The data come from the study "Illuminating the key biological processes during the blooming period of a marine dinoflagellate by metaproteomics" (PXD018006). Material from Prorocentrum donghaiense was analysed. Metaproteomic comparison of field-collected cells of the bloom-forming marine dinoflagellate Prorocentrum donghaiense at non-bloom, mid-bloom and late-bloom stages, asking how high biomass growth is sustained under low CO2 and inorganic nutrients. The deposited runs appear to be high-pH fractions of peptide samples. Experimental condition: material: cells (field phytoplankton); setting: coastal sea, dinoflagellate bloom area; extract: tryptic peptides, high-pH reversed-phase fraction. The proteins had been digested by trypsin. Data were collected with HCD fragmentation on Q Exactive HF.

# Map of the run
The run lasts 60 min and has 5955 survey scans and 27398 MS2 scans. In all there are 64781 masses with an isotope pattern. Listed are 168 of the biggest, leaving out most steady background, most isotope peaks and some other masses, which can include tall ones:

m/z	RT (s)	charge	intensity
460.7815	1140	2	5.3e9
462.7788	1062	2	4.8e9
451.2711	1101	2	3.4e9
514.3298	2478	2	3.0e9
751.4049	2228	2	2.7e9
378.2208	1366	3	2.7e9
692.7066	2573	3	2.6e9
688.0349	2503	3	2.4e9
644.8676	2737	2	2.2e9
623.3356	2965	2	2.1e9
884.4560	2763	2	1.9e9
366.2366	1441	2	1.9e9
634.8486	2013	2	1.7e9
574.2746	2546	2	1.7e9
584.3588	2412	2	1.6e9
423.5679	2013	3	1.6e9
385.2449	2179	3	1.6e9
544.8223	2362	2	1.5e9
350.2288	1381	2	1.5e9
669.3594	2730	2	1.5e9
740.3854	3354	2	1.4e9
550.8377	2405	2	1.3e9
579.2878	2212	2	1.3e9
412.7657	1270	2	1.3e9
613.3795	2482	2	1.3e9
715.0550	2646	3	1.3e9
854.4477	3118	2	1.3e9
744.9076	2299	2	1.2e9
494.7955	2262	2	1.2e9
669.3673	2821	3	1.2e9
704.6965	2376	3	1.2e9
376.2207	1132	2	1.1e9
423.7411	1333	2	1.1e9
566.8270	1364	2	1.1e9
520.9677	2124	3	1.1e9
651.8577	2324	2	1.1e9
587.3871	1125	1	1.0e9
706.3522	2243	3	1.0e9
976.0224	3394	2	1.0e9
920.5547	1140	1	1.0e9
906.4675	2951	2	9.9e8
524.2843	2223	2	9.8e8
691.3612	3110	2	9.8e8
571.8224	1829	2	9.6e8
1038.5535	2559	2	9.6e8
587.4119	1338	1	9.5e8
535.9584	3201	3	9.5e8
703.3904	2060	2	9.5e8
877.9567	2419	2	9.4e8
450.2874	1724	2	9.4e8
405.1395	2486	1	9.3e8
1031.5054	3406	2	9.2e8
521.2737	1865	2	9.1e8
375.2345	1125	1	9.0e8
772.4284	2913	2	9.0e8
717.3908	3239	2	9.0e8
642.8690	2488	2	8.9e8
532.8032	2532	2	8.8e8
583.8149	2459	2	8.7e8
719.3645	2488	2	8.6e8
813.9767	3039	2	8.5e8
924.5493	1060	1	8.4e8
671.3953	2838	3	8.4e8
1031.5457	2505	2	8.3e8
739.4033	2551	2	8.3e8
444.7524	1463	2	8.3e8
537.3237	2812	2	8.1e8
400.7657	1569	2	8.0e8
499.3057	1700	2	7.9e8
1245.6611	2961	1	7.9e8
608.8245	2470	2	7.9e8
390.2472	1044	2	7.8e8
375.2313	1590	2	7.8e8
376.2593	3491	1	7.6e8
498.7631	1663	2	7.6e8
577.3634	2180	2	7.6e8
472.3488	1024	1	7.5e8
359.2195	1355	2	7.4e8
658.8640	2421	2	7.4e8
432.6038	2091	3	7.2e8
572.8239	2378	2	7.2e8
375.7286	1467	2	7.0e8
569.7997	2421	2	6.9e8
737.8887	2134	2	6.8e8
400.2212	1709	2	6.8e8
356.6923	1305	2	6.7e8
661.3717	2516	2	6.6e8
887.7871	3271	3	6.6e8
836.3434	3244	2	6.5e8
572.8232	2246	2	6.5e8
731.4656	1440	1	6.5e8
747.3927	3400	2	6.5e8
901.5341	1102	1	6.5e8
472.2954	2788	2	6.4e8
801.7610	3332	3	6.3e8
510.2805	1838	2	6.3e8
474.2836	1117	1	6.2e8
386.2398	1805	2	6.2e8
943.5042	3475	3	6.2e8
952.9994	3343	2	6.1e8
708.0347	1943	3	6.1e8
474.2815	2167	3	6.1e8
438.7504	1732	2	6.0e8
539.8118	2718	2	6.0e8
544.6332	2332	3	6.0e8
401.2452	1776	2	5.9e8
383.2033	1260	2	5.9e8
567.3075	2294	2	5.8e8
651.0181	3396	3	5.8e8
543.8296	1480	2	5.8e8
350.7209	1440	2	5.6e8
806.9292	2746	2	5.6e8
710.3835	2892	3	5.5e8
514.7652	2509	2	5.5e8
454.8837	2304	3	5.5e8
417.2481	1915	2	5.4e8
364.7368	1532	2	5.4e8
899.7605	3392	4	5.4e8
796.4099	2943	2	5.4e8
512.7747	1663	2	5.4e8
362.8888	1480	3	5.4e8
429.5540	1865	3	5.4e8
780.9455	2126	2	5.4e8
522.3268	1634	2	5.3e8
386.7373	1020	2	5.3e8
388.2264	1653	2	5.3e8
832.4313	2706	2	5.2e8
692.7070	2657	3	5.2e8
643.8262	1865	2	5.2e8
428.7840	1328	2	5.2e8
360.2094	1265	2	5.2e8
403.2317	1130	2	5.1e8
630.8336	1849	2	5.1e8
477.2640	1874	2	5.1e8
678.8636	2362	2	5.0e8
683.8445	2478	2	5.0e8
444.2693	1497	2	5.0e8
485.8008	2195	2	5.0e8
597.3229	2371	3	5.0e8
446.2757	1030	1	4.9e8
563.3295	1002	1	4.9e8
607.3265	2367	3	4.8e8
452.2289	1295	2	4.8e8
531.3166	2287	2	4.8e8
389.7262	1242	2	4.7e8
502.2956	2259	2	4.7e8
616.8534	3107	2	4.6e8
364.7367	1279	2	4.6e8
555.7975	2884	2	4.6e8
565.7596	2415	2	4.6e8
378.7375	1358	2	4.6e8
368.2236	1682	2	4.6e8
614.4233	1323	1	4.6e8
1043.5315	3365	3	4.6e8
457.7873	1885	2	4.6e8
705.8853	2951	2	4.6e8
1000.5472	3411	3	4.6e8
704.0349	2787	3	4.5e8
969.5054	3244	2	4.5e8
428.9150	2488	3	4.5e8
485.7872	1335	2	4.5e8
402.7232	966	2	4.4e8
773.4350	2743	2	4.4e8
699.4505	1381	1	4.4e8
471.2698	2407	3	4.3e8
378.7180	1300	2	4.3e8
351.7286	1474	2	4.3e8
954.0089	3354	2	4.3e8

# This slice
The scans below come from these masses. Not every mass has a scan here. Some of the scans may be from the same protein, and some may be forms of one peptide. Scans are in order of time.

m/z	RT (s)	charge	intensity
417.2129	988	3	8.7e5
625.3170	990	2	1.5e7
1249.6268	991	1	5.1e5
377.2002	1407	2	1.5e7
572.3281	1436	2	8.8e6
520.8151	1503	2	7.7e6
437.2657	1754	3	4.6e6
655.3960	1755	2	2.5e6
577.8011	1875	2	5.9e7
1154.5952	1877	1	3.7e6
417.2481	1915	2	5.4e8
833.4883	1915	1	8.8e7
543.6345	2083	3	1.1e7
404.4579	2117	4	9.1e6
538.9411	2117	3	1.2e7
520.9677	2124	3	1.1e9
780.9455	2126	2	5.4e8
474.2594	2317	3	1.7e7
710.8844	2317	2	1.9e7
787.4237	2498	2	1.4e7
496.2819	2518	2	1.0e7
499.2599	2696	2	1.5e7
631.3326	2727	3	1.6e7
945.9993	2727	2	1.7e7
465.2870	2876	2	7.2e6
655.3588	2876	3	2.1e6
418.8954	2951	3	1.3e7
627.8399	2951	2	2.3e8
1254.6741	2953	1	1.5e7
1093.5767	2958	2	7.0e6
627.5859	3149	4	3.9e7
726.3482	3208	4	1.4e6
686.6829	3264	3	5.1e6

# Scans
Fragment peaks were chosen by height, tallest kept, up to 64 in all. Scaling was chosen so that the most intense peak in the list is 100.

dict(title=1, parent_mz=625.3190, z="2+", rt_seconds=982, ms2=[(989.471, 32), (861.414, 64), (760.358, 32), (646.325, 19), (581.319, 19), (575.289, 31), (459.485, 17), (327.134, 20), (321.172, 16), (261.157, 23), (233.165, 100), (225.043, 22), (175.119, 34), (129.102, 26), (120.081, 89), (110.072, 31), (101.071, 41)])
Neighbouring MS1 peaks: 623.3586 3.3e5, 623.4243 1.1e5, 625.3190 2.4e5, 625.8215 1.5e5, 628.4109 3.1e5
Possible peptides:
#1 FIQTNAGGSQAR, 95%
Protein: a variant or close relative of Protein transport protein SEC23 (PCOR1329_LOCUS57923, A0ABN9VL08, Prorocentrum cordatum)
Ions assigned:
101.07	imm. Q
120.08	imm. F
175.12	y1
233.17	a2
261.16	b2
575.29	y6
646.33	y7
760.36	y8
861.41	y9
989.47	y10

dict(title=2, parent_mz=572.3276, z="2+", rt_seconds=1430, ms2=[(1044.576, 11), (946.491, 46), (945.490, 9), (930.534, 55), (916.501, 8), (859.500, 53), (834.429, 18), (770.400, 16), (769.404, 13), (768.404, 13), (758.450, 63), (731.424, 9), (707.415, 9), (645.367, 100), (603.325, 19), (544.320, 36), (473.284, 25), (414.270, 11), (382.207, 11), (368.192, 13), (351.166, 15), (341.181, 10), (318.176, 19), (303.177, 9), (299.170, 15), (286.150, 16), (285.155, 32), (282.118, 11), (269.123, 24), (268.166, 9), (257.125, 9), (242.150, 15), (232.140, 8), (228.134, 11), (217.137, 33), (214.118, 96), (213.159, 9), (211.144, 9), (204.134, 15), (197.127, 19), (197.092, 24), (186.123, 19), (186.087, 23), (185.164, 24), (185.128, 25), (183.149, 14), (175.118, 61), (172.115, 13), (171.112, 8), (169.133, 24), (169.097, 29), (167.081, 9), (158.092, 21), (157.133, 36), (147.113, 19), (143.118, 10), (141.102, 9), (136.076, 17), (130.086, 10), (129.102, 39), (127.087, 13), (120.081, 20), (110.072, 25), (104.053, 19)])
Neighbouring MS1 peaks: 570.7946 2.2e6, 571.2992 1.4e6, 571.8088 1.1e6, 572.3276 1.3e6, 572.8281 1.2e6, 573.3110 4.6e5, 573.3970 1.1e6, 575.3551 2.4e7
Possible peptides:
#1 VNATLTAAVQR, 99%
Protein: Cilia- and flagella-associated protein 157 (PCOR1329_LOCUS1274, A0ABN9PEF8, Prorocentrum cordatum)
Ions assigned:
143.12	internal AV-CO
158.09	y1-NH3
171.11	internal AV
175.12	y1
186.09	internal NA
186.12	a2
197.09	b2-NH3
214.12	b2
228.13	internal VQ
242.15	internal AAV
285.16	b3
286.15	y2-NH3
299.17	internal AVQ
303.18	y2
368.19	b4-H2O
473.28	y4
544.32	y5
645.37	y6
758.45	y7
859.50	y8
930.53	y9
1044.58	y10

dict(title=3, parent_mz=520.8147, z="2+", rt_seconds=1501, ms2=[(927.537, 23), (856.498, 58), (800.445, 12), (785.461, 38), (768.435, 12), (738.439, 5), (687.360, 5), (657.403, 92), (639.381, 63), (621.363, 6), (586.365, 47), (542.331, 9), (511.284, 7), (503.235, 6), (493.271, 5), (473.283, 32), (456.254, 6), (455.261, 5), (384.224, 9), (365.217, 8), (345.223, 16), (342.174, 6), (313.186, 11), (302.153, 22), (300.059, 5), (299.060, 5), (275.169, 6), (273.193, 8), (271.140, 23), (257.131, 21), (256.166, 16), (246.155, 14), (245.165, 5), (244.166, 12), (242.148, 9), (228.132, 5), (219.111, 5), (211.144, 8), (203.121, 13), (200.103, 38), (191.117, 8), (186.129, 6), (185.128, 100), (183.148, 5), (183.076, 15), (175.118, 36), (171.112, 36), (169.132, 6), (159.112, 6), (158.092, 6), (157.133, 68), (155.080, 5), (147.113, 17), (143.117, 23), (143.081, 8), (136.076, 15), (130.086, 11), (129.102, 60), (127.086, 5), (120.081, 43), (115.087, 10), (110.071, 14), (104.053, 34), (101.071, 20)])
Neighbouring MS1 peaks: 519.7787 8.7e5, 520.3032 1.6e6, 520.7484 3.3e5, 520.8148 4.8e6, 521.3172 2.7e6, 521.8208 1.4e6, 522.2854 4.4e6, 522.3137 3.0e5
Possible peptides:
#1 LAAQALQVAR, 99%
Protein: Methionine aminopeptidase (PCOR1329_LOCUS26183, A0ABN9S3J4, Prorocentrum cordatum)
Ions assigned:
101.07	imm. Q
115.09	internal AA-CO
143.08	internal AA
143.12	internal VA-CO
157.13	a2
158.09	y1-NH3
171.11	internal VA
175.12	y1
185.13	b2
186.13	b2 M+1
200.10	internal AQ
228.13	internal QV
242.15	internal LQ
246.16	y2
256.17	b3
271.14	internal AAQ
313.19	internal QAL
342.17	internal AAQA
345.22	y3
384.22	b4
455.26	b5
456.25	y4-NH3
473.28	y4
586.37	y5
657.40	y6
768.44	y7-NH3
785.46	y7
856.50	y8
927.54	y9

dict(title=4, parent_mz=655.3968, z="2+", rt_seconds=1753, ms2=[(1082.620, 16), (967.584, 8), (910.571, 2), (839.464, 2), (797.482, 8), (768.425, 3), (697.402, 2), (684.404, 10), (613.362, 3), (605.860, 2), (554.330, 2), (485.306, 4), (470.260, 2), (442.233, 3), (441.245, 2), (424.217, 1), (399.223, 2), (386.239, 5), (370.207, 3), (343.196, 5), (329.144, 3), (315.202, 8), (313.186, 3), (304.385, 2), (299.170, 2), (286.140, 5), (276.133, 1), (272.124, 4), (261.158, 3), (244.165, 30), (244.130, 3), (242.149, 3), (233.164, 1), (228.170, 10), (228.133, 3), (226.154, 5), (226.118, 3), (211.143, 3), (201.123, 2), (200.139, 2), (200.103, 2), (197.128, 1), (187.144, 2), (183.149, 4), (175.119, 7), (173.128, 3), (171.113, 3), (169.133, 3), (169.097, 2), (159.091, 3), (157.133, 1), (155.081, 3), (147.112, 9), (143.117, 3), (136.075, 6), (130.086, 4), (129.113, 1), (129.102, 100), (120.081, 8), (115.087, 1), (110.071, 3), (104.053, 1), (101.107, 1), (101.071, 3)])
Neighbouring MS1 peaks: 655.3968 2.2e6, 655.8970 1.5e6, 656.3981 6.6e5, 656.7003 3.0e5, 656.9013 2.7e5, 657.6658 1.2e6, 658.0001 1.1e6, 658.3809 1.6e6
Possible peptides:
#1 VKDGLLAQVAAPK, 99%
Protein: Ketoreductase domain-containing protein (PCOR1329_LOCUS32257, A0ABN9SSN6, Prorocentrum cordatum)
Ions assigned:
101.07	imm. Q
101.11	imm. K
129.10	y1-H2O
130.09	y1-NH3
147.11	y1
211.14	b2-NH3
226.15	y2-H2O
228.17	b2
242.15	internal VAA
244.17	y2
286.14	internal DGL
299.17	internal AQV
313.19	internal LAQ
315.20	y3
343.20	b3
370.21	internal AQVA
386.24	y4
399.22	internal DGLL
485.31	y5
605.86	y12^2+
613.36	y6
684.40	y7
797.48	y8
910.57	y9
967.58	y10
1082.62	y11

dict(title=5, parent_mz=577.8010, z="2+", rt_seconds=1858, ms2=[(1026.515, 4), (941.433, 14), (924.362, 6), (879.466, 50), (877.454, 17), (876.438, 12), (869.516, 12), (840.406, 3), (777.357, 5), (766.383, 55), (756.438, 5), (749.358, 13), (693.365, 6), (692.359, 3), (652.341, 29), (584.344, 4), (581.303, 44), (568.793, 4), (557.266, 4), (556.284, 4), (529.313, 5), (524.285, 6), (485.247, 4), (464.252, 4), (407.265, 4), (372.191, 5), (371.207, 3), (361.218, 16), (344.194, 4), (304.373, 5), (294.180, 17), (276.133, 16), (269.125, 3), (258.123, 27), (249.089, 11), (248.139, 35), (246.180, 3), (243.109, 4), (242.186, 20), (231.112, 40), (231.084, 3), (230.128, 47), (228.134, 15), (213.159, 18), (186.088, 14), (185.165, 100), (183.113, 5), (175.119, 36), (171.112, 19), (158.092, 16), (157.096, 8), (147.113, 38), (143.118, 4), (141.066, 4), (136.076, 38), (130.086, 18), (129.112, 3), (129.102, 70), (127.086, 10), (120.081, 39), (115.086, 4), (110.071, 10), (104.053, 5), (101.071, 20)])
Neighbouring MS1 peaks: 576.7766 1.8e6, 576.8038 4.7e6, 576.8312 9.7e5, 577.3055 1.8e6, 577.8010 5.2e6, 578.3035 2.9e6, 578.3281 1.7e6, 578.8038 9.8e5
Possible peptides:
#1 QFLNAGYSVR, 99%
Protein: NmrA-like domain-containing protein (PCOR1329_LOCUS66937, A0ABN9WJZ2, Prorocentrum cordatum)
Ions assigned:
101.07	a1
120.08	imm. F
129.11	imm. R
136.08	imm. Y
158.09	y1-NH3
175.12	y1
186.09	internal NA
228.13	internal LN
243.11	internal NAG
248.14	a2
258.12	b2-H2O
276.13	b2
344.19	y3-NH3
361.22	y3
371.21	b3-H2O
372.19	b3-NH3
485.25	b4-H2O
524.29	y4
556.28	b5-H2O
557.27	b5-NH3
568.79	precursor-H2O^2+
581.30	y5
652.34	y6
749.36	y7-NH3
766.38	y7
777.36	b7-NH3
879.47	y8

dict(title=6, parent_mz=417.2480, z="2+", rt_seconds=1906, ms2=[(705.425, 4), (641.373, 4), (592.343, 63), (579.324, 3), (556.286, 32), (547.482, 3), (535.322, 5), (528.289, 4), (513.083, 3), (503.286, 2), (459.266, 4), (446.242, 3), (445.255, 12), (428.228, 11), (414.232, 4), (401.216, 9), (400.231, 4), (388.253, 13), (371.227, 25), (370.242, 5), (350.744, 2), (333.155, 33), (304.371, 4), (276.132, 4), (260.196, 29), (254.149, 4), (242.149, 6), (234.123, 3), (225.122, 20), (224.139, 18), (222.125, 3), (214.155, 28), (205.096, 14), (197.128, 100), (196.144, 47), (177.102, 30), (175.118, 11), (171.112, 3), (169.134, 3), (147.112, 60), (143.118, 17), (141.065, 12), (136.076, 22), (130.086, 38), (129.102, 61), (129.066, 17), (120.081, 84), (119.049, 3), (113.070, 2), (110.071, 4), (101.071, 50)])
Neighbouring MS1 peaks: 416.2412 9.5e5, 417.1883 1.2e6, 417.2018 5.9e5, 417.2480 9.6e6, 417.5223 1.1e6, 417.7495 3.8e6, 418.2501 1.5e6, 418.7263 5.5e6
Possible peptides:
#1 QLGFQIK, 99%
Protein: Uncharacterized protein (PCOR1329_LOCUS34591, A0ABN9T1S1, Prorocentrum cordatum)
Ions assigned:
101.07	a1
120.08	imm. F
129.10	y1-H2O
130.09	y1-NH3
143.12	internal LG-CO
147.11	y1
171.11	internal LG
177.10	internal GF-CO
205.10	internal GF
214.16	a2
224.14	b2-H2O
225.12	b2-NH3
242.15	b2
260.20	y2
276.13	internal FQ
333.16	internal GFQ
370.24	y3-H2O
371.23	y3-NH3
388.25	y3
428.23	b4-H2O
446.24	b4
535.32	y4
556.29	b5-H2O
592.34	y5
705.43	y6

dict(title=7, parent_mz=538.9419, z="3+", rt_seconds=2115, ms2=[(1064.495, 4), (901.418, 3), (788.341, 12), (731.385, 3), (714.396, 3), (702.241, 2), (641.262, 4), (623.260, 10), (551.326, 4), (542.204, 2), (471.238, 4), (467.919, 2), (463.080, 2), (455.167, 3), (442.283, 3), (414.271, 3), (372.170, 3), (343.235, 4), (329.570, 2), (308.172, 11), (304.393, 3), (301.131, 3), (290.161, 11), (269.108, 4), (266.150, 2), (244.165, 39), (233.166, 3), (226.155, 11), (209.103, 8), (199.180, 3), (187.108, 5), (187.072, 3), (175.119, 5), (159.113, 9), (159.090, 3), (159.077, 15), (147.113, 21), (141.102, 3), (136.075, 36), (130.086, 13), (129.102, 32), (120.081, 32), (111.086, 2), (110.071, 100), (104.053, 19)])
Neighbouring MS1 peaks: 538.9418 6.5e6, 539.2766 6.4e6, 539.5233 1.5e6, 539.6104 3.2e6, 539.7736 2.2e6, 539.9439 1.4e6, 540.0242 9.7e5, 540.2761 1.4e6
Possible peptides:
#1 DAMHSVFLYHAVPK, 99%
Protein: methionine synthase (PCOR1329_LOCUS63264, A0ABN9W1V3, Prorocentrum cordatum)
Ions assigned:
104.05	imm. M
110.07	imm. H
120.08	imm. F
129.10	y1-H2O
130.09	y1-NH3
136.08	imm. Y
147.11	y1
159.08	a2
159.11	internal SV-CO
187.07	b2
187.11	internal SV
209.10	internal HA
226.16	y2-H2O
244.17	y2
269.11	internal MH
301.13	internal YH
308.17	internal HAV
343.24	y3
414.27	y4
455.17	b4
471.24	internal HSVF
542.20	b5
551.33	y5
623.26	b6-H2O
641.26	b6
714.40	y6
788.34	b7
901.42	b8
1064.50	b9

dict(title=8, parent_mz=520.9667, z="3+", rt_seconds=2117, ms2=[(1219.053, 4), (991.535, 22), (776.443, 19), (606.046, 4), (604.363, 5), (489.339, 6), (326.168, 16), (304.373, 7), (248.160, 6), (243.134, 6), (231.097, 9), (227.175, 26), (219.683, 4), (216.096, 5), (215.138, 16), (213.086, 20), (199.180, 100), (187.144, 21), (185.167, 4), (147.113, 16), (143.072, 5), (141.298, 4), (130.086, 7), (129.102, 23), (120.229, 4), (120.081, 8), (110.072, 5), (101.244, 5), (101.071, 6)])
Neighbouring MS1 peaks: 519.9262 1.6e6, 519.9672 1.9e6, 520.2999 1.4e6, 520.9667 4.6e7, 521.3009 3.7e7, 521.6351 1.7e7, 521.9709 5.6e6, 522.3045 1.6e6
Possible peptides:
#1 LLETLSQATDKLTK, 99%
Protein: Glutamine amidotransferase type-2 domain-containing protein (PCOR1329_LOCUS48007, A0ABN9UEZ1, Prorocentrum cordatum)
Ions assigned:
101.07	imm. Q
129.10	y1-H2O
130.09	y1-NH3
147.11	y1
187.14	internal TL-CO
199.18	a2
213.09	internal ET-H2O
215.14	internal TL
216.10	internal SQ
227.18	b2
231.10	internal ET
243.13	internal LE
248.16	y2
489.34	y4
604.36	y5
776.44	y7
991.54	y9

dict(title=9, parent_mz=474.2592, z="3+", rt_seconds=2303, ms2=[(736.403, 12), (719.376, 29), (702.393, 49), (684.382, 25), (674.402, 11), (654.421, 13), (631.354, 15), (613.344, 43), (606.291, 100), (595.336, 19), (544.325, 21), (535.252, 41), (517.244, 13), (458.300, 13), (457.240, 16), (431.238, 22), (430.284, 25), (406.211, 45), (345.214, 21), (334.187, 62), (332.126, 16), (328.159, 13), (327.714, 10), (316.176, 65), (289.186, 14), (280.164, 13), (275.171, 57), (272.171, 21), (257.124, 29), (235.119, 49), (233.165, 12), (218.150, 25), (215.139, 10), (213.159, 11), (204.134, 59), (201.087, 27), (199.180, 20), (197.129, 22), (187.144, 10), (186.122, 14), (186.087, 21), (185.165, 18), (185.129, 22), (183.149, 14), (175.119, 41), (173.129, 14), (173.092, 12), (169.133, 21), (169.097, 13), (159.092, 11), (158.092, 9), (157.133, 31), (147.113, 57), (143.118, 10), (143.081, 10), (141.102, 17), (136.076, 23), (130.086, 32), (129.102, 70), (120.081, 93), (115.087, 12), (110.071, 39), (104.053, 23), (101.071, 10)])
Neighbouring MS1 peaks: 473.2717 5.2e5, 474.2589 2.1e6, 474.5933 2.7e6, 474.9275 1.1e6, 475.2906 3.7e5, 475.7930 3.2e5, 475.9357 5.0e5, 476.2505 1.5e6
Possible peptides:
#1 HPVPLSALAEMAGK, 99%
Protein: Uncharacterized protein (PCOR1329_LOCUS69210, A0ABN9WSX1, Prorocentrum cordatum)
Ions assigned:
104.05	imm. M
110.07	imm. H
129.10	y1-H2O
130.09	y1-NH3
147.11	y1
157.13	internal AL-CO
169.13	internal PV-CO
173.09	internal AE-CO
185.13	internal AL
186.12	y2-H2O
197.13	internal PV
201.09	internal AE
204.13	y2
235.12	b2
275.17	y3
332.13	internal AEM
334.19	b3
406.21	y4
431.24	b4
517.24	y5-H2O
535.25	y5
544.33	b5
606.29	y6
613.34	b6-H2O
631.35	b6
674.40	a7
684.38	b7-H2O
702.39	b7
719.38	y7

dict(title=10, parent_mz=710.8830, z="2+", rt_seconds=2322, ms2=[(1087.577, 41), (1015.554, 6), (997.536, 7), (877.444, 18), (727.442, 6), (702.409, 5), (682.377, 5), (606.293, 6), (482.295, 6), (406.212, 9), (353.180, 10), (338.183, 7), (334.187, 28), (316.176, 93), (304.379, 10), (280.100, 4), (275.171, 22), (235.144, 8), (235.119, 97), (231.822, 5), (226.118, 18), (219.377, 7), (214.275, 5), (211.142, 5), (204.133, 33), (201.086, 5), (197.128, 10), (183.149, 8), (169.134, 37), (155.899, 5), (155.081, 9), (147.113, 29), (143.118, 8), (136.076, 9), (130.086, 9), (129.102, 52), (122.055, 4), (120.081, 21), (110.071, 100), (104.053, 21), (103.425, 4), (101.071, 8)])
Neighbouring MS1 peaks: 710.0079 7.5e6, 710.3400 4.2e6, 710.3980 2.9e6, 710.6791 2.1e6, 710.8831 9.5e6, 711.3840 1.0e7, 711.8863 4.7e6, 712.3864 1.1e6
Same neutral mass as scan 9, in a different charge state and at about the same time. The peaks in common include scan 9's b2, b3, y1, y2, y3, y4 and y6.
Possible peptides:
#1 HPVPLSALAEMAGK, 98%
Protein: Uncharacterized protein (PCOR1329_LOCUS69210, A0ABN9WSX1, Prorocentrum cordatum)
Ions assigned:
104.05	imm. M
110.07	imm. H
129.10	y1-H2O
130.09	y1-NH3
147.11	y1
169.13	internal PV-CO
183.15	internal PL-CO
197.13	internal PV
201.09	internal AE
204.13	y2
211.14	internal PL
235.12	b2
275.17	y3
316.18	b3-H2O
334.19	b3
406.21	y4
482.30	internal PLSAL
606.29	y6
877.44	y9
997.54	b10-H2O
1015.55	b10
1087.58	y11

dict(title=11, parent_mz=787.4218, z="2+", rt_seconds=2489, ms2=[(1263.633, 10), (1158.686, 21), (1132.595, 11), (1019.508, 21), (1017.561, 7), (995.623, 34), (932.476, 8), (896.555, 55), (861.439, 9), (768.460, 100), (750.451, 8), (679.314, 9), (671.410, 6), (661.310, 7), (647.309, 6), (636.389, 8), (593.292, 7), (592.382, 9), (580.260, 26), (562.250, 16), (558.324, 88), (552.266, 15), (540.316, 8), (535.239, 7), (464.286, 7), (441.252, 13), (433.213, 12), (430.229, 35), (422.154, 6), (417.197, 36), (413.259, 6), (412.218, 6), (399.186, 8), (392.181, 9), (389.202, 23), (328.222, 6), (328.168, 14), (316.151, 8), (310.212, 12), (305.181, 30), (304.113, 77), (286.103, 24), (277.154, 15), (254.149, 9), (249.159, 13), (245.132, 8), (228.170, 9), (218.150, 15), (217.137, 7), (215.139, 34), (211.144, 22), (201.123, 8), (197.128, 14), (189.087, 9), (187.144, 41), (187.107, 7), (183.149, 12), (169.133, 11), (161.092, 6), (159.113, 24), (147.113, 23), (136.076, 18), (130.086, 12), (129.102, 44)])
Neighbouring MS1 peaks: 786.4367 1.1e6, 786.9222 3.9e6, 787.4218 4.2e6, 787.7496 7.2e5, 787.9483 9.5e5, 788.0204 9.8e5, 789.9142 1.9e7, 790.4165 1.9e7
Possible peptides:
#1 LPVMLSATIVDNSGR isolated at M+1, 90%
Protein: methionine synthase (PCOR1329_LOCUS63264, A0ABN9W1V3, Prorocentrum cordatum)
Ions assigned:
183.15	a2
211.14	b2
310.21	b3
413.26	a4
433.21	y4
441.25	b4
647.31	y6
861.44	y8
932.48	y9
1019.51	y10
1132.60	y11
1263.63	y12

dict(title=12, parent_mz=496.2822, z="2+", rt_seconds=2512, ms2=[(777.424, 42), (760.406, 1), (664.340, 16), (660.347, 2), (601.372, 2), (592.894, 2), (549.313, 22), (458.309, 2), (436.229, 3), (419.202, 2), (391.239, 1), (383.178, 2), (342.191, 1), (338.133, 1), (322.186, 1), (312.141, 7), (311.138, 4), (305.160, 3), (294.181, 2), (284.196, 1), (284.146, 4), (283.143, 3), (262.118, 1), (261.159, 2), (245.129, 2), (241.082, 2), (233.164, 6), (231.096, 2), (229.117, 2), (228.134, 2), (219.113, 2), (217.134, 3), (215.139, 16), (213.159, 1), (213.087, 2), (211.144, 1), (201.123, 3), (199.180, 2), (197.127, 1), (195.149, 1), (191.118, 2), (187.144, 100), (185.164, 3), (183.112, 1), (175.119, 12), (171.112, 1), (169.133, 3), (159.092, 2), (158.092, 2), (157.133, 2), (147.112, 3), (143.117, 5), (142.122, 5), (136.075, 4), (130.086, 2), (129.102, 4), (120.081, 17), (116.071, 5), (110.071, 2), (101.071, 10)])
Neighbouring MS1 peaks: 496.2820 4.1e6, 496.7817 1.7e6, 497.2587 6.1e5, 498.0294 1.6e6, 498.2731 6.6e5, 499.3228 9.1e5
Possible peptides:
#1 TILDLNFR, 95%
Protein: 40S ribosomal protein S7 (PCOR1329_LOCUS59904, A0ABN9VP68, Prorocentrum cordatum)
Ions assigned:
120.08	imm. F
158.09	y1-NH3
175.12	y1
187.14	a2
197.13	b2-H2O
201.12	internal LD-CO
215.14	b2
228.13	internal LN
229.12	internal LD
262.12	internal NF
305.16	y2-NH3
322.19	y2
419.20	y3-NH3
436.23	y3
549.31	y4
664.34	y5
777.42	y6

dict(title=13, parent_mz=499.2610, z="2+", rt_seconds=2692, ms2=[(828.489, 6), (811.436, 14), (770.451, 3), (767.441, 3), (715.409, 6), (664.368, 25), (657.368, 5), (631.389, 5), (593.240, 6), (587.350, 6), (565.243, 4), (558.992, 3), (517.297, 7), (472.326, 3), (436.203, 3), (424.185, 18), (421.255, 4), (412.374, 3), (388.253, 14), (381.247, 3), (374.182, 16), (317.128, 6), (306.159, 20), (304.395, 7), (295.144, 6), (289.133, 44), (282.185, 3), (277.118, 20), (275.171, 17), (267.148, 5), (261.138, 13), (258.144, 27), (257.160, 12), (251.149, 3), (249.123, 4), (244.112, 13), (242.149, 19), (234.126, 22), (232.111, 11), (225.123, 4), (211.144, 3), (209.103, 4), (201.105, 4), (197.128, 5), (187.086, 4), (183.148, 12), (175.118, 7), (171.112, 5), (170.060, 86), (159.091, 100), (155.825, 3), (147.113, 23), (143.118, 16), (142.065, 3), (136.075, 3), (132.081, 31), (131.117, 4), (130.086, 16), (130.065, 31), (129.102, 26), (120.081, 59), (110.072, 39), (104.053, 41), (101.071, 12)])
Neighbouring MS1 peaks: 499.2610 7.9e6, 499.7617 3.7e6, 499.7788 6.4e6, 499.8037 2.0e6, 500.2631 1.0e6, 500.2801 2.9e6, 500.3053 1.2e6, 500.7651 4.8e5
Possible peptides:
#1 WFFEIQK, 99%
Protein: Dynamin-type G domain-containing protein (PCOR1329_LOCUS71379, A0ABN9X1G9, Prorocentrum cordatum)
Ions assigned:
101.07	imm. Q
120.08	imm. F
129.10	y1-H2O
130.09	y1-NH3
147.11	y1
159.09	imm. W
257.16	y2-H2O
258.14	y2-NH3
275.17	y2
306.16	a2
388.25	y3
424.19	internal FFE
517.30	y4
664.37	y5
811.44	y6

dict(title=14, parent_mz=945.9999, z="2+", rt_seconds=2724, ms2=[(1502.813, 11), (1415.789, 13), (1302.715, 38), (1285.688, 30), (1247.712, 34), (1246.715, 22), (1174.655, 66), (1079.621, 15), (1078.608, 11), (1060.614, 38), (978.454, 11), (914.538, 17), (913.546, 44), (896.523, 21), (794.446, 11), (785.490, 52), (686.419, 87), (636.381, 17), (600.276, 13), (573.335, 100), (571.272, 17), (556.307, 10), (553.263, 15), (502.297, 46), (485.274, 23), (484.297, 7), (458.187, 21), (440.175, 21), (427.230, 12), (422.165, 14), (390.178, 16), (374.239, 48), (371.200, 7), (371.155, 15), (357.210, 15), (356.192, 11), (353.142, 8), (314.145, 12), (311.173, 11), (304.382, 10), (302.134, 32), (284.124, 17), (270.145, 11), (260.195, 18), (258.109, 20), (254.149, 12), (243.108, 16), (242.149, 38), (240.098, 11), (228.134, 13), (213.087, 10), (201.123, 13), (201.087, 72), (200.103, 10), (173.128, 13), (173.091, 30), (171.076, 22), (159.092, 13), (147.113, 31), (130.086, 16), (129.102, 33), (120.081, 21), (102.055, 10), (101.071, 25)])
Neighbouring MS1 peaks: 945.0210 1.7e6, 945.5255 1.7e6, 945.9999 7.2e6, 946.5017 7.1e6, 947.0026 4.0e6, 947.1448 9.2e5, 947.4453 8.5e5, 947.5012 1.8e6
Possible peptides:
#1 AETSSLQNFQVLAQNLK, 99%
Protein: Uncharacterized protein (PCOR1329_LOCUS34591, A0ABN9T1S1, Prorocentrum cordatum)
Ions assigned:
101.07	imm. Q
102.06	imm. E
120.08	imm. F
129.10	y1-H2O
130.09	y1-NH3
147.11	y1
173.09	a2
173.13	internal SL-CO
200.10	internal AQ
201.09	b2
201.12	internal SL
228.13	internal QV
242.15	internal LQ
243.11	internal QN
260.20	y2
284.12	b3-H2O
302.13	b3
314.15	internal AQN
356.19	internal LQN
357.21	y3-NH3
371.16	b4-H2O
374.24	y3
390.18	internal QNF
427.23	internal LAQN
458.19	b5-H2O
485.27	y4-NH3
502.30	y4
556.31	y5-NH3
571.27	b6-H2O
573.34	y5
686.42	y6
785.49	y7
896.52	y8-NH3
913.55	y8
978.45	b9
1060.61	y9
1174.66	y10
1285.69	y11-NH3
1302.72	y11
1415.79	y12

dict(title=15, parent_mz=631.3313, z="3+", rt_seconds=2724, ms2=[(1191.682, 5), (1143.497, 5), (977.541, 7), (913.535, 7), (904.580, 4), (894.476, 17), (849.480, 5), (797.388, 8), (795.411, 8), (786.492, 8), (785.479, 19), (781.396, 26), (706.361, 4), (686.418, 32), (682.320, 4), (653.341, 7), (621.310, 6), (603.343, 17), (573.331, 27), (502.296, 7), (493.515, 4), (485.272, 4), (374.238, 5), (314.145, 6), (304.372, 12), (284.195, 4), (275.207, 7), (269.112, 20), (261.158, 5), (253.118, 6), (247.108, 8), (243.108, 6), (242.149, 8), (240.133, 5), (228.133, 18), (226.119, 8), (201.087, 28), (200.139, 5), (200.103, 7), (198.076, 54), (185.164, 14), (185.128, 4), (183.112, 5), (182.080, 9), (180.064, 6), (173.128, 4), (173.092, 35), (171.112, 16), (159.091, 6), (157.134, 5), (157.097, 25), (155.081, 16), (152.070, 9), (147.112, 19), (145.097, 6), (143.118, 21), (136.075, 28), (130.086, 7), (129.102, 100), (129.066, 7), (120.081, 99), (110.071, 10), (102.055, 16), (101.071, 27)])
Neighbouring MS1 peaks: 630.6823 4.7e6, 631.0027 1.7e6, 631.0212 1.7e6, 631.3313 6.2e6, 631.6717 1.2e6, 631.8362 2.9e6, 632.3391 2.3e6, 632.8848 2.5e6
Against scan 14, this peptide measures about 0.99 Da heavier. Shared peaks include scan 14's b2, y1, y3, y4, y5, y6, y7 and y8.
Possible peptides:
#1 AETSSLQN[Deamidated]FQVLAQNLK, 60%
#2 AETSSLQ[Deamidated]NFQVLAQNLK, 20%
#3 AETSSLQNFQVLAQNLK isolated at M+1, 5%
Protein: Uncharacterized protein (PCOR1329_LOCUS34591, A0ABN9T1S1, Prorocentrum cordatum)
Ions assigned, assuming the first:
101.07	imm. Q
102.06	imm. E
120.08	imm. F
129.10	y1-H2O
130.09	y1-NH3
147.11	y1
173.09	a2
201.09	b2
284.20	internal VLA
314.15	internal AQN
374.24	y3
485.27	y4-NH3
502.30	y4
573.33	y5
686.42	y6
785.48	y7
913.54	y8

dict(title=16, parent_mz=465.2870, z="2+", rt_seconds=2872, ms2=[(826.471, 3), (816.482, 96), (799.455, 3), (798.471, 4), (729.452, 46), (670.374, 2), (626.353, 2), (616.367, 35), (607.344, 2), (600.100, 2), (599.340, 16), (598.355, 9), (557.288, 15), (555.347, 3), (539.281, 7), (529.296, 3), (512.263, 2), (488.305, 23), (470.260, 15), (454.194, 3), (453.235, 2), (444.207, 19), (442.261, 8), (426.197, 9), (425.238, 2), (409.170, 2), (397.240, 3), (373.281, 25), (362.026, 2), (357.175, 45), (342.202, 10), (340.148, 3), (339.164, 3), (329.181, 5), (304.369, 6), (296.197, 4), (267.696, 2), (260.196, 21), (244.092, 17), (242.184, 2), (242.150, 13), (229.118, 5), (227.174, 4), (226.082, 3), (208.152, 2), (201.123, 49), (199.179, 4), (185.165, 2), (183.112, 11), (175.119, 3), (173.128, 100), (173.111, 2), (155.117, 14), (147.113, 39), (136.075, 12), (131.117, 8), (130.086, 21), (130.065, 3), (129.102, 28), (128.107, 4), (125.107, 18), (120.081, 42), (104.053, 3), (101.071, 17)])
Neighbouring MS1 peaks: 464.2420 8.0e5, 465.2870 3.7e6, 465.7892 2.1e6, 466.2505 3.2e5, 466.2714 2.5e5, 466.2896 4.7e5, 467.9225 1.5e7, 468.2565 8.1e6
Possible peptides:
#1 LSLQDLLK, 99%
Protein: methionine synthase (PCOR1329_LOCUS63264, A0ABN9W1V3, Prorocentrum cordatum)
Ions assigned:
101.07	imm. Q
129.10	y1-H2O
130.09	y1-NH3
147.11	y1
173.13	a2
183.11	b2-H2O
199.18	internal LL-CO
201.12	b2
227.17	internal LL
229.12	internal DL
242.15	internal LQ
242.18	y2-H2O
244.09	internal QD
260.20	y2
296.20	b3-H2O
329.18	internal SLQ
342.20	internal DLL
357.18	internal LQD
373.28	y3
425.24	b4-NH3
442.26	b4
444.21	internal SLQD
470.26	internal LQDL
488.31	y4
529.30	a5
539.28	b5-H2O
557.29	b5
598.36	y5-H2O
599.34	y5-NH3
616.37	y5
670.37	b6
729.45	y6
798.47	y7-H2O
799.46	y7-NH3
816.48	y7

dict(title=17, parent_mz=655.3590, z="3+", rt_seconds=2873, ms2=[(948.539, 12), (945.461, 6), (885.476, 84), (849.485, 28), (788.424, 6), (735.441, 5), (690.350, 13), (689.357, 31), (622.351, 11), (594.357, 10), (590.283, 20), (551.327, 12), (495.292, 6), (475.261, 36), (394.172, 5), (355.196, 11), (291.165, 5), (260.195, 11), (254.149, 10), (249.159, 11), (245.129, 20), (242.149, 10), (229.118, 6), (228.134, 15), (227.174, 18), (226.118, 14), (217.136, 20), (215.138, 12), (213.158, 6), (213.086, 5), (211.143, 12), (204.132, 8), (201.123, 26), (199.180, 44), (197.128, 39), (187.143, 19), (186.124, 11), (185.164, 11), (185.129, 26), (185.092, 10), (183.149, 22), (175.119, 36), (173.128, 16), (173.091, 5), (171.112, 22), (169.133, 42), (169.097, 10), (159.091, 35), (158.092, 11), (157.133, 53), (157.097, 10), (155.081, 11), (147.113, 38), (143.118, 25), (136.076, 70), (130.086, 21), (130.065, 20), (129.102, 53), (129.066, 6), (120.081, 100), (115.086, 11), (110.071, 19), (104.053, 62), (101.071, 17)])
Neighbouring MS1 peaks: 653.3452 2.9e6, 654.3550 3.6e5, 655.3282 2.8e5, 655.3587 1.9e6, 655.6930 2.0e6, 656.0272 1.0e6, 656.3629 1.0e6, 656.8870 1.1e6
Possible peptides:
#1 TPGVPLGINVMPVVDGGVSR, 99%
Protein: Ubiquinol-cytochrome C reductase hinge domain-containing protein (PCOR1329_LOCUS81817, A0ABN9Y7C7, Prorocentrum cordatum)
Ions assigned:
104.05	imm. M
158.09	y1-NH3
171.11	a2
175.12	y1
228.13	a3
245.13	y2-NH3
254.15	internal PGV
355.20	b4
475.26	y5
495.29	internal PLGIN
590.28	y6
594.36	a7
622.35	b7
689.36	y7
735.44	b8
788.42	y8
849.49	b9
885.48	y9
948.54	b10

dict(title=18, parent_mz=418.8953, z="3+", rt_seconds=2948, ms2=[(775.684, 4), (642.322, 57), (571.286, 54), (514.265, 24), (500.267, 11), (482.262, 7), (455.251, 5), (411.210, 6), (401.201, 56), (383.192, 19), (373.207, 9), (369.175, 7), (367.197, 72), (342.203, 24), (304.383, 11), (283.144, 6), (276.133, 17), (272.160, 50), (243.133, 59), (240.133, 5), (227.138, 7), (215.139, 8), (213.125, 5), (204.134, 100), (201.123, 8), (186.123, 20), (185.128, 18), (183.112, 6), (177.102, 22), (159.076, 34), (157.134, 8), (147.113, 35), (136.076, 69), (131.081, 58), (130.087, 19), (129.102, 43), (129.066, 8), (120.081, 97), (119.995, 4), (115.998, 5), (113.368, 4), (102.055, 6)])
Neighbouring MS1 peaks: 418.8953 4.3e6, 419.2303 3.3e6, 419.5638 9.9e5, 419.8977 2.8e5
Possible peptides:
#1 SALEVLAGFYGK, 99%
Protein: Uncharacterized protein (PCOR1329_LOCUS73477, A0ABN9X8A5, Prorocentrum cordatum)
Ions assigned:
102.06	imm. E
120.08	imm. F
129.07	internal AG
129.10	y1-H2O
130.09	y1-NH3
131.08	a2
136.08	imm. Y
147.11	y1
157.13	internal AL-CO
159.08	b2
185.13	internal AL
186.12	y2-H2O
204.13	y2
215.14	internal LE-CO
243.13	internal LE
272.16	b3
276.13	internal AGF
342.20	internal LEV
367.20	y3
373.21	a4
383.19	b4-H2O
401.20	b4
482.26	b5-H2O
500.27	b5
514.27	y4
571.29	y5
642.32	y6

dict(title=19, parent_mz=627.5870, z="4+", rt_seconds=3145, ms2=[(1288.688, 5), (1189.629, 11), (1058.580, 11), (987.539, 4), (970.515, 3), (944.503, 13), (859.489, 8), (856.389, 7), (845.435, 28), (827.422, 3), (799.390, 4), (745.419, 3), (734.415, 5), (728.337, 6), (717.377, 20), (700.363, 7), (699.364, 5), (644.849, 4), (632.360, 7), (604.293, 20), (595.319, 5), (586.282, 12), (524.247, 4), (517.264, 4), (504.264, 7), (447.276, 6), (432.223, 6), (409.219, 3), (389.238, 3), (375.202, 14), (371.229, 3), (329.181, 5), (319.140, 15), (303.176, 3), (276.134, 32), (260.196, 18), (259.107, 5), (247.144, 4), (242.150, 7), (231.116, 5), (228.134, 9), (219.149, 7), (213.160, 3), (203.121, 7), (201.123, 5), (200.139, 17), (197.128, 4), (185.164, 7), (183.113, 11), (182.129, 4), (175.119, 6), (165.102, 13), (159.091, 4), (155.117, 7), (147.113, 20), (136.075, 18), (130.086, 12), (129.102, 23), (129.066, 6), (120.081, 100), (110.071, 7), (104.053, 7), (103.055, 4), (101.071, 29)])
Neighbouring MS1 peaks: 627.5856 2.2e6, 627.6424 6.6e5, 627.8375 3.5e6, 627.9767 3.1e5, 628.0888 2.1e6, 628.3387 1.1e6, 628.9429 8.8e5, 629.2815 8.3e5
Possible peptides:
#1 KAETSSLQN[Deamidated]FQVLAQNLKDEIK isolated at M+2, 45%
#2 KAETSSLQNFQ[Deamidated]VLAQNLKDEIK isolated at M+2, 30%
#3 KAETSSLQNFQVLAQNLKDEIK isolated at M+3, 10%
Protein: Uncharacterized protein (PCOR1329_LOCUS34591, A0ABN9T1S1, Prorocentrum cordatum)
Ions assigned, assuming the first:
101.07	imm. Q
120.08	imm. F
129.10	y1-H2O
130.09	y1-NH3
147.11	y1
182.13	b2-H2O
183.11	b2-NH3
185.16	internal VL-CO
200.14	b2
201.12	internal SL
213.16	internal VL
228.13	internal QV
242.15	internal LQ
260.20	y2
276.13	internal FQ
329.18	b3
371.23	y3-H2O
375.20	internal FQV
389.24	y3
504.26	y4
517.26	b5
586.28	b6-H2O
604.29	b6
632.36	y5
699.36	b7-H2O
700.36	b7-H2O M+1
717.38	b7
827.42	b8-H2O
845.44	b8
859.49	y7
970.52	y8-NH3
987.54	y8
1058.58	y9

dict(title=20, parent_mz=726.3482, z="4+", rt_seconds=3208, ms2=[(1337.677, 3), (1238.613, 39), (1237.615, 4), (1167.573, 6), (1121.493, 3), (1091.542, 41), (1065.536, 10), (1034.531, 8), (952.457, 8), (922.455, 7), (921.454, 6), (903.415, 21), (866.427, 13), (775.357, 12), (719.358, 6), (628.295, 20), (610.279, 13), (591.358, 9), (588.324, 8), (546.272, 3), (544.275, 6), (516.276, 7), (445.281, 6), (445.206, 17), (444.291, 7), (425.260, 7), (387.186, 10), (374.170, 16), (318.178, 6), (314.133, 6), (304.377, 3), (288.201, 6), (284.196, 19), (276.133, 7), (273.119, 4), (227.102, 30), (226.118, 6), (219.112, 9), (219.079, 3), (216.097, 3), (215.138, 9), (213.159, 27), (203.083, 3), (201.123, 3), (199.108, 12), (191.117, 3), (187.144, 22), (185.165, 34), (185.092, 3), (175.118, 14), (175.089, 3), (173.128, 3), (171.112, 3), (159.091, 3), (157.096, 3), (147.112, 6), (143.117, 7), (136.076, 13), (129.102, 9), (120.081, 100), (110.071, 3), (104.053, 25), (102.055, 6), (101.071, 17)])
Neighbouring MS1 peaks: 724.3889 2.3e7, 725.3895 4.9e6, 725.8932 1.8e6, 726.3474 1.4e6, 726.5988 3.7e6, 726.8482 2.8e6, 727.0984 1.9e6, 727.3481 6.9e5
Possible peptides:
#1 KDE[Methyl]PGSFQMSPEFAVFPQFMYHLR, 75%
#2 KD[Methyl]EPGSFQMSPEFAVFPQFMYHLR, 10%
Protein: Protein transport protein SEC23 (PCOR1329_LOCUS57923, A0ABN9VL08, Prorocentrum cordatum)
Ions assigned, assuming the first:
101.07	imm. Q
102.06	imm. E
104.05	imm. M
110.07	imm. H
120.08	imm. F
136.08	imm. Y
143.12	internal AV-CO
171.11	internal AV
175.12	y1
185.09	b3-H2O^2+
191.12	internal FA-CO
219.08	internal MS
219.11	internal FA
226.12	b2-H2O
227.10	b2-NH3
276.13	internal FQ
288.20	y2
314.13	internal SPE
318.18	internal FAV
374.17	internal PEF
387.19	b3
425.26	y3
445.21	internal PEFA
544.28	internal PEFAV
546.27	y8^2+
588.32	y4
610.28	b6-H2O
628.30	b6
719.36	y5
775.36	b7
866.43	y6
903.42	b8
1091.54	y8
1121.49	b10
1238.61	y9
1337.68	y10

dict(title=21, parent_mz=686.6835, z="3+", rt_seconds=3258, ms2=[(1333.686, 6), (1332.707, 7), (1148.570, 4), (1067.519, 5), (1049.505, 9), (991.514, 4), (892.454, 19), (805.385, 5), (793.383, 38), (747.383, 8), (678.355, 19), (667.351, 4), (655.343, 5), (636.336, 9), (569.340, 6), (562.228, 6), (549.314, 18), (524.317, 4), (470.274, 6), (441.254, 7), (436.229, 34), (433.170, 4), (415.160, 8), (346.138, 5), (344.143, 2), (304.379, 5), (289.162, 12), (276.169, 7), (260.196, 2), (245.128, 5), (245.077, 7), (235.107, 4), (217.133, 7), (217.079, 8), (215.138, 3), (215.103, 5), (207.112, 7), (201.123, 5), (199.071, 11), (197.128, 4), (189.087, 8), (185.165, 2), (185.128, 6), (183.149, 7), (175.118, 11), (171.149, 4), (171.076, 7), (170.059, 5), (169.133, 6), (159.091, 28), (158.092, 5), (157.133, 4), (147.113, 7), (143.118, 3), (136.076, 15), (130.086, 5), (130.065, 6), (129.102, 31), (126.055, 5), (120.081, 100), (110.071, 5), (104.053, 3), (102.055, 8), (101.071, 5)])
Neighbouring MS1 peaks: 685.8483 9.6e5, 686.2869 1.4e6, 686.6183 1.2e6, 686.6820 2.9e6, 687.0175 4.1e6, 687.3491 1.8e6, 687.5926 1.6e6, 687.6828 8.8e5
Possible peptides:
#1 ESFSFKPPFVVDEIFGGR, 99%
Protein: COPA/B second beta-propeller domain-containing protein (PCOR1329_LOCUS22429, A0ABN9RP23, Prorocentrum cordatum)
Ions assigned:
102.06	a1
120.08	imm. F
158.09	y1-NH3
175.12	y1
189.09	a2
199.07	b2-H2O
207.11	internal SF-CO
215.10	internal VD
217.08	b2
217.13	internal PF-CO
235.11	internal SF
245.08	internal DE
245.13	internal PF
276.17	internal FK
289.16	y3
344.14	internal VDE
346.14	b3-H2O
433.17	b4-H2O
436.23	y4
470.27	internal FKPP
549.31	y5
655.34	internal PPFVVD
678.36	y6
793.38	y7
805.39	b7-H2O
892.45	y8
991.51	y9
1049.51	b9-H2O
1067.52	b9
1148.57	b10-H2O
1332.71	y12

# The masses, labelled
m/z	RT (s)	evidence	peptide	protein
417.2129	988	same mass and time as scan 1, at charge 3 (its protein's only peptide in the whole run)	FIQTNAGGSQAR	a variant or close relative of Protein transport protein SEC23 (A0ABN9VL08) (rests on one peptide)
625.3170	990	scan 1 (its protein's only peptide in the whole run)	FIQTNAGGSQAR	a variant or close relative of Protein transport protein SEC23 (A0ABN9VL08) (rests on one peptide)
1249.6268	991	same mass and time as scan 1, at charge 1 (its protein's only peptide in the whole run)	FIQTNAGGSQAR	a variant or close relative of Protein transport protein SEC23 (A0ABN9VL08) (rests on one peptide)
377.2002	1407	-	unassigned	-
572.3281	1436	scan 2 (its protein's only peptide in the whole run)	VNATLTAAVQR	Cilia- and flagella-associated protein 157 (A0ABN9PEF8) (rests on one peptide)
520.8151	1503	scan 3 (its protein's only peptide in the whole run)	LAAQALQVAR	Methionine aminopeptidase (A0ABN9S3J4) (rests on one peptide)
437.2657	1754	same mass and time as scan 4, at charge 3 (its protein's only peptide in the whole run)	VKDGLLAQVAAPK	Ketoreductase domain-containing protein (A0ABN9SSN6) (rests on one peptide)
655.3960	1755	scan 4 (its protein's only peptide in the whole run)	VKDGLLAQVAAPK	Ketoreductase domain-containing protein (A0ABN9SSN6) (rests on one peptide)
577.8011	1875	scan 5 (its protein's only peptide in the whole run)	QFLNAGYSVR	NmrA-like domain-containing protein (A0ABN9WJZ2) (rests on one peptide)
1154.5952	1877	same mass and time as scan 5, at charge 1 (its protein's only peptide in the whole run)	QFLNAGYSVR	NmrA-like domain-containing protein (A0ABN9WJZ2) (rests on one peptide)
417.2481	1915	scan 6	QLGFQIK	Uncharacterized protein (A0ABN9T1S1)
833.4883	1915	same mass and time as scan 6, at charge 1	QLGFQIK	Uncharacterized protein (A0ABN9T1S1)
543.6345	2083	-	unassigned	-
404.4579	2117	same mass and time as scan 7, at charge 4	DAMHSVFLYHAVPK	methionine synthase (A0ABN9W1V3)
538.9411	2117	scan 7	DAMHSVFLYHAVPK	methionine synthase (A0ABN9W1V3)
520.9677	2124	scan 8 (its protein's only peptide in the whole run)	LLETLSQATDKLTK	Glutamine amidotransferase type-2 domain-containing protein (A0ABN9UEZ1) (rests on one peptide)
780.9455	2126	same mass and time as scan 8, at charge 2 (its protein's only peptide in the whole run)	LLETLSQATDKLTK	Glutamine amidotransferase type-2 domain-containing protein (A0ABN9UEZ1) (rests on one peptide)
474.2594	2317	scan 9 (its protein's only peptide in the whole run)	HPVPLSALAEMAGK	Uncharacterized protein (A0ABN9WSX1) (rests on one peptide)
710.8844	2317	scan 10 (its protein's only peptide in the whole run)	HPVPLSALAEMAGK	Uncharacterized protein (A0ABN9WSX1) (rests on one peptide)
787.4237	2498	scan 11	LPVMLSATIVDNSGR isolated at M+1	methionine synthase (A0ABN9W1V3)
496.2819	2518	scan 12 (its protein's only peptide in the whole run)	TILDLNFR	40S ribosomal protein S7 (A0ABN9VP68) (rests on one peptide)
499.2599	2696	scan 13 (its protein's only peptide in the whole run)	WFFEIQK	Dynamin-type G domain-containing protein (A0ABN9X1G9) (rests on one peptide)
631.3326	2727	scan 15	AETSSLQN[Deamidated]FQVLAQNLK (uncertain)	Uncharacterized protein (A0ABN9T1S1)
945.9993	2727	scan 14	AETSSLQNFQVLAQNLK	Uncharacterized protein (A0ABN9T1S1)
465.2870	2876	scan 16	LSLQDLLK	methionine synthase (A0ABN9W1V3)
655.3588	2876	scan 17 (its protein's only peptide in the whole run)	TPGVPLGINVMPVVDGGVSR	Ubiquinol-cytochrome C reductase hinge domain-containing protein (A0ABN9Y7C7) (rests on one peptide)
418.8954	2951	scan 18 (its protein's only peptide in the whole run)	SALEVLAGFYGK	Uncharacterized protein (A0ABN9X8A5) (rests on one peptide)
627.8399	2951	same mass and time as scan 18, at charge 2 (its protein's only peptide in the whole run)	SALEVLAGFYGK	Uncharacterized protein (A0ABN9X8A5) (rests on one peptide)
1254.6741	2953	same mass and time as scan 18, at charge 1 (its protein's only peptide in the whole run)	SALEVLAGFYGK	Uncharacterized protein (A0ABN9X8A5) (rests on one peptide)
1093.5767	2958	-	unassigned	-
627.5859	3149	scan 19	KAETSSLQN[Deamidated]FQVLAQNLKDEIK isolated at M+2 (uncertain)	Uncharacterized protein (A0ABN9T1S1)
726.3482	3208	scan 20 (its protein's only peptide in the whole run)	KDE[Methyl]PGSFQMSPEFAVFPQFMYHLR (site uncertain)	Protein transport protein SEC23 (A0ABN9VL08) (rests on one peptide)
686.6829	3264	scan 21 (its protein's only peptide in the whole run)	ESFSFKPPFVVDEIFGGR	COPA/B second beta-propeller domain-containing protein (A0ABN9RP23) (rests on one peptide)

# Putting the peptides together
- Scans 1 and 20: 2 peptides of Protein transport protein SEC23 (PCOR1329_LOCUS57923, A0ABN9VL08, Prorocentrum cordatum) or of its close relatives.
- Scans 6, 14, 15 and 19: 3 peptides of Uncharacterized protein (PCOR1329_LOCUS34591, A0ABN9T1S1, Prorocentrum cordatum). These scans cover residues 61-67 and 245-266 of its 340 residues.
- Scans 7, 11 and 16: 3 peptides of methionine synthase (PCOR1329_LOCUS63264, A0ABN9W1V3, Prorocentrum cordatum). These scans cover residues 696-710, 1796-1809 and 2362-2369 of its 2473 residues.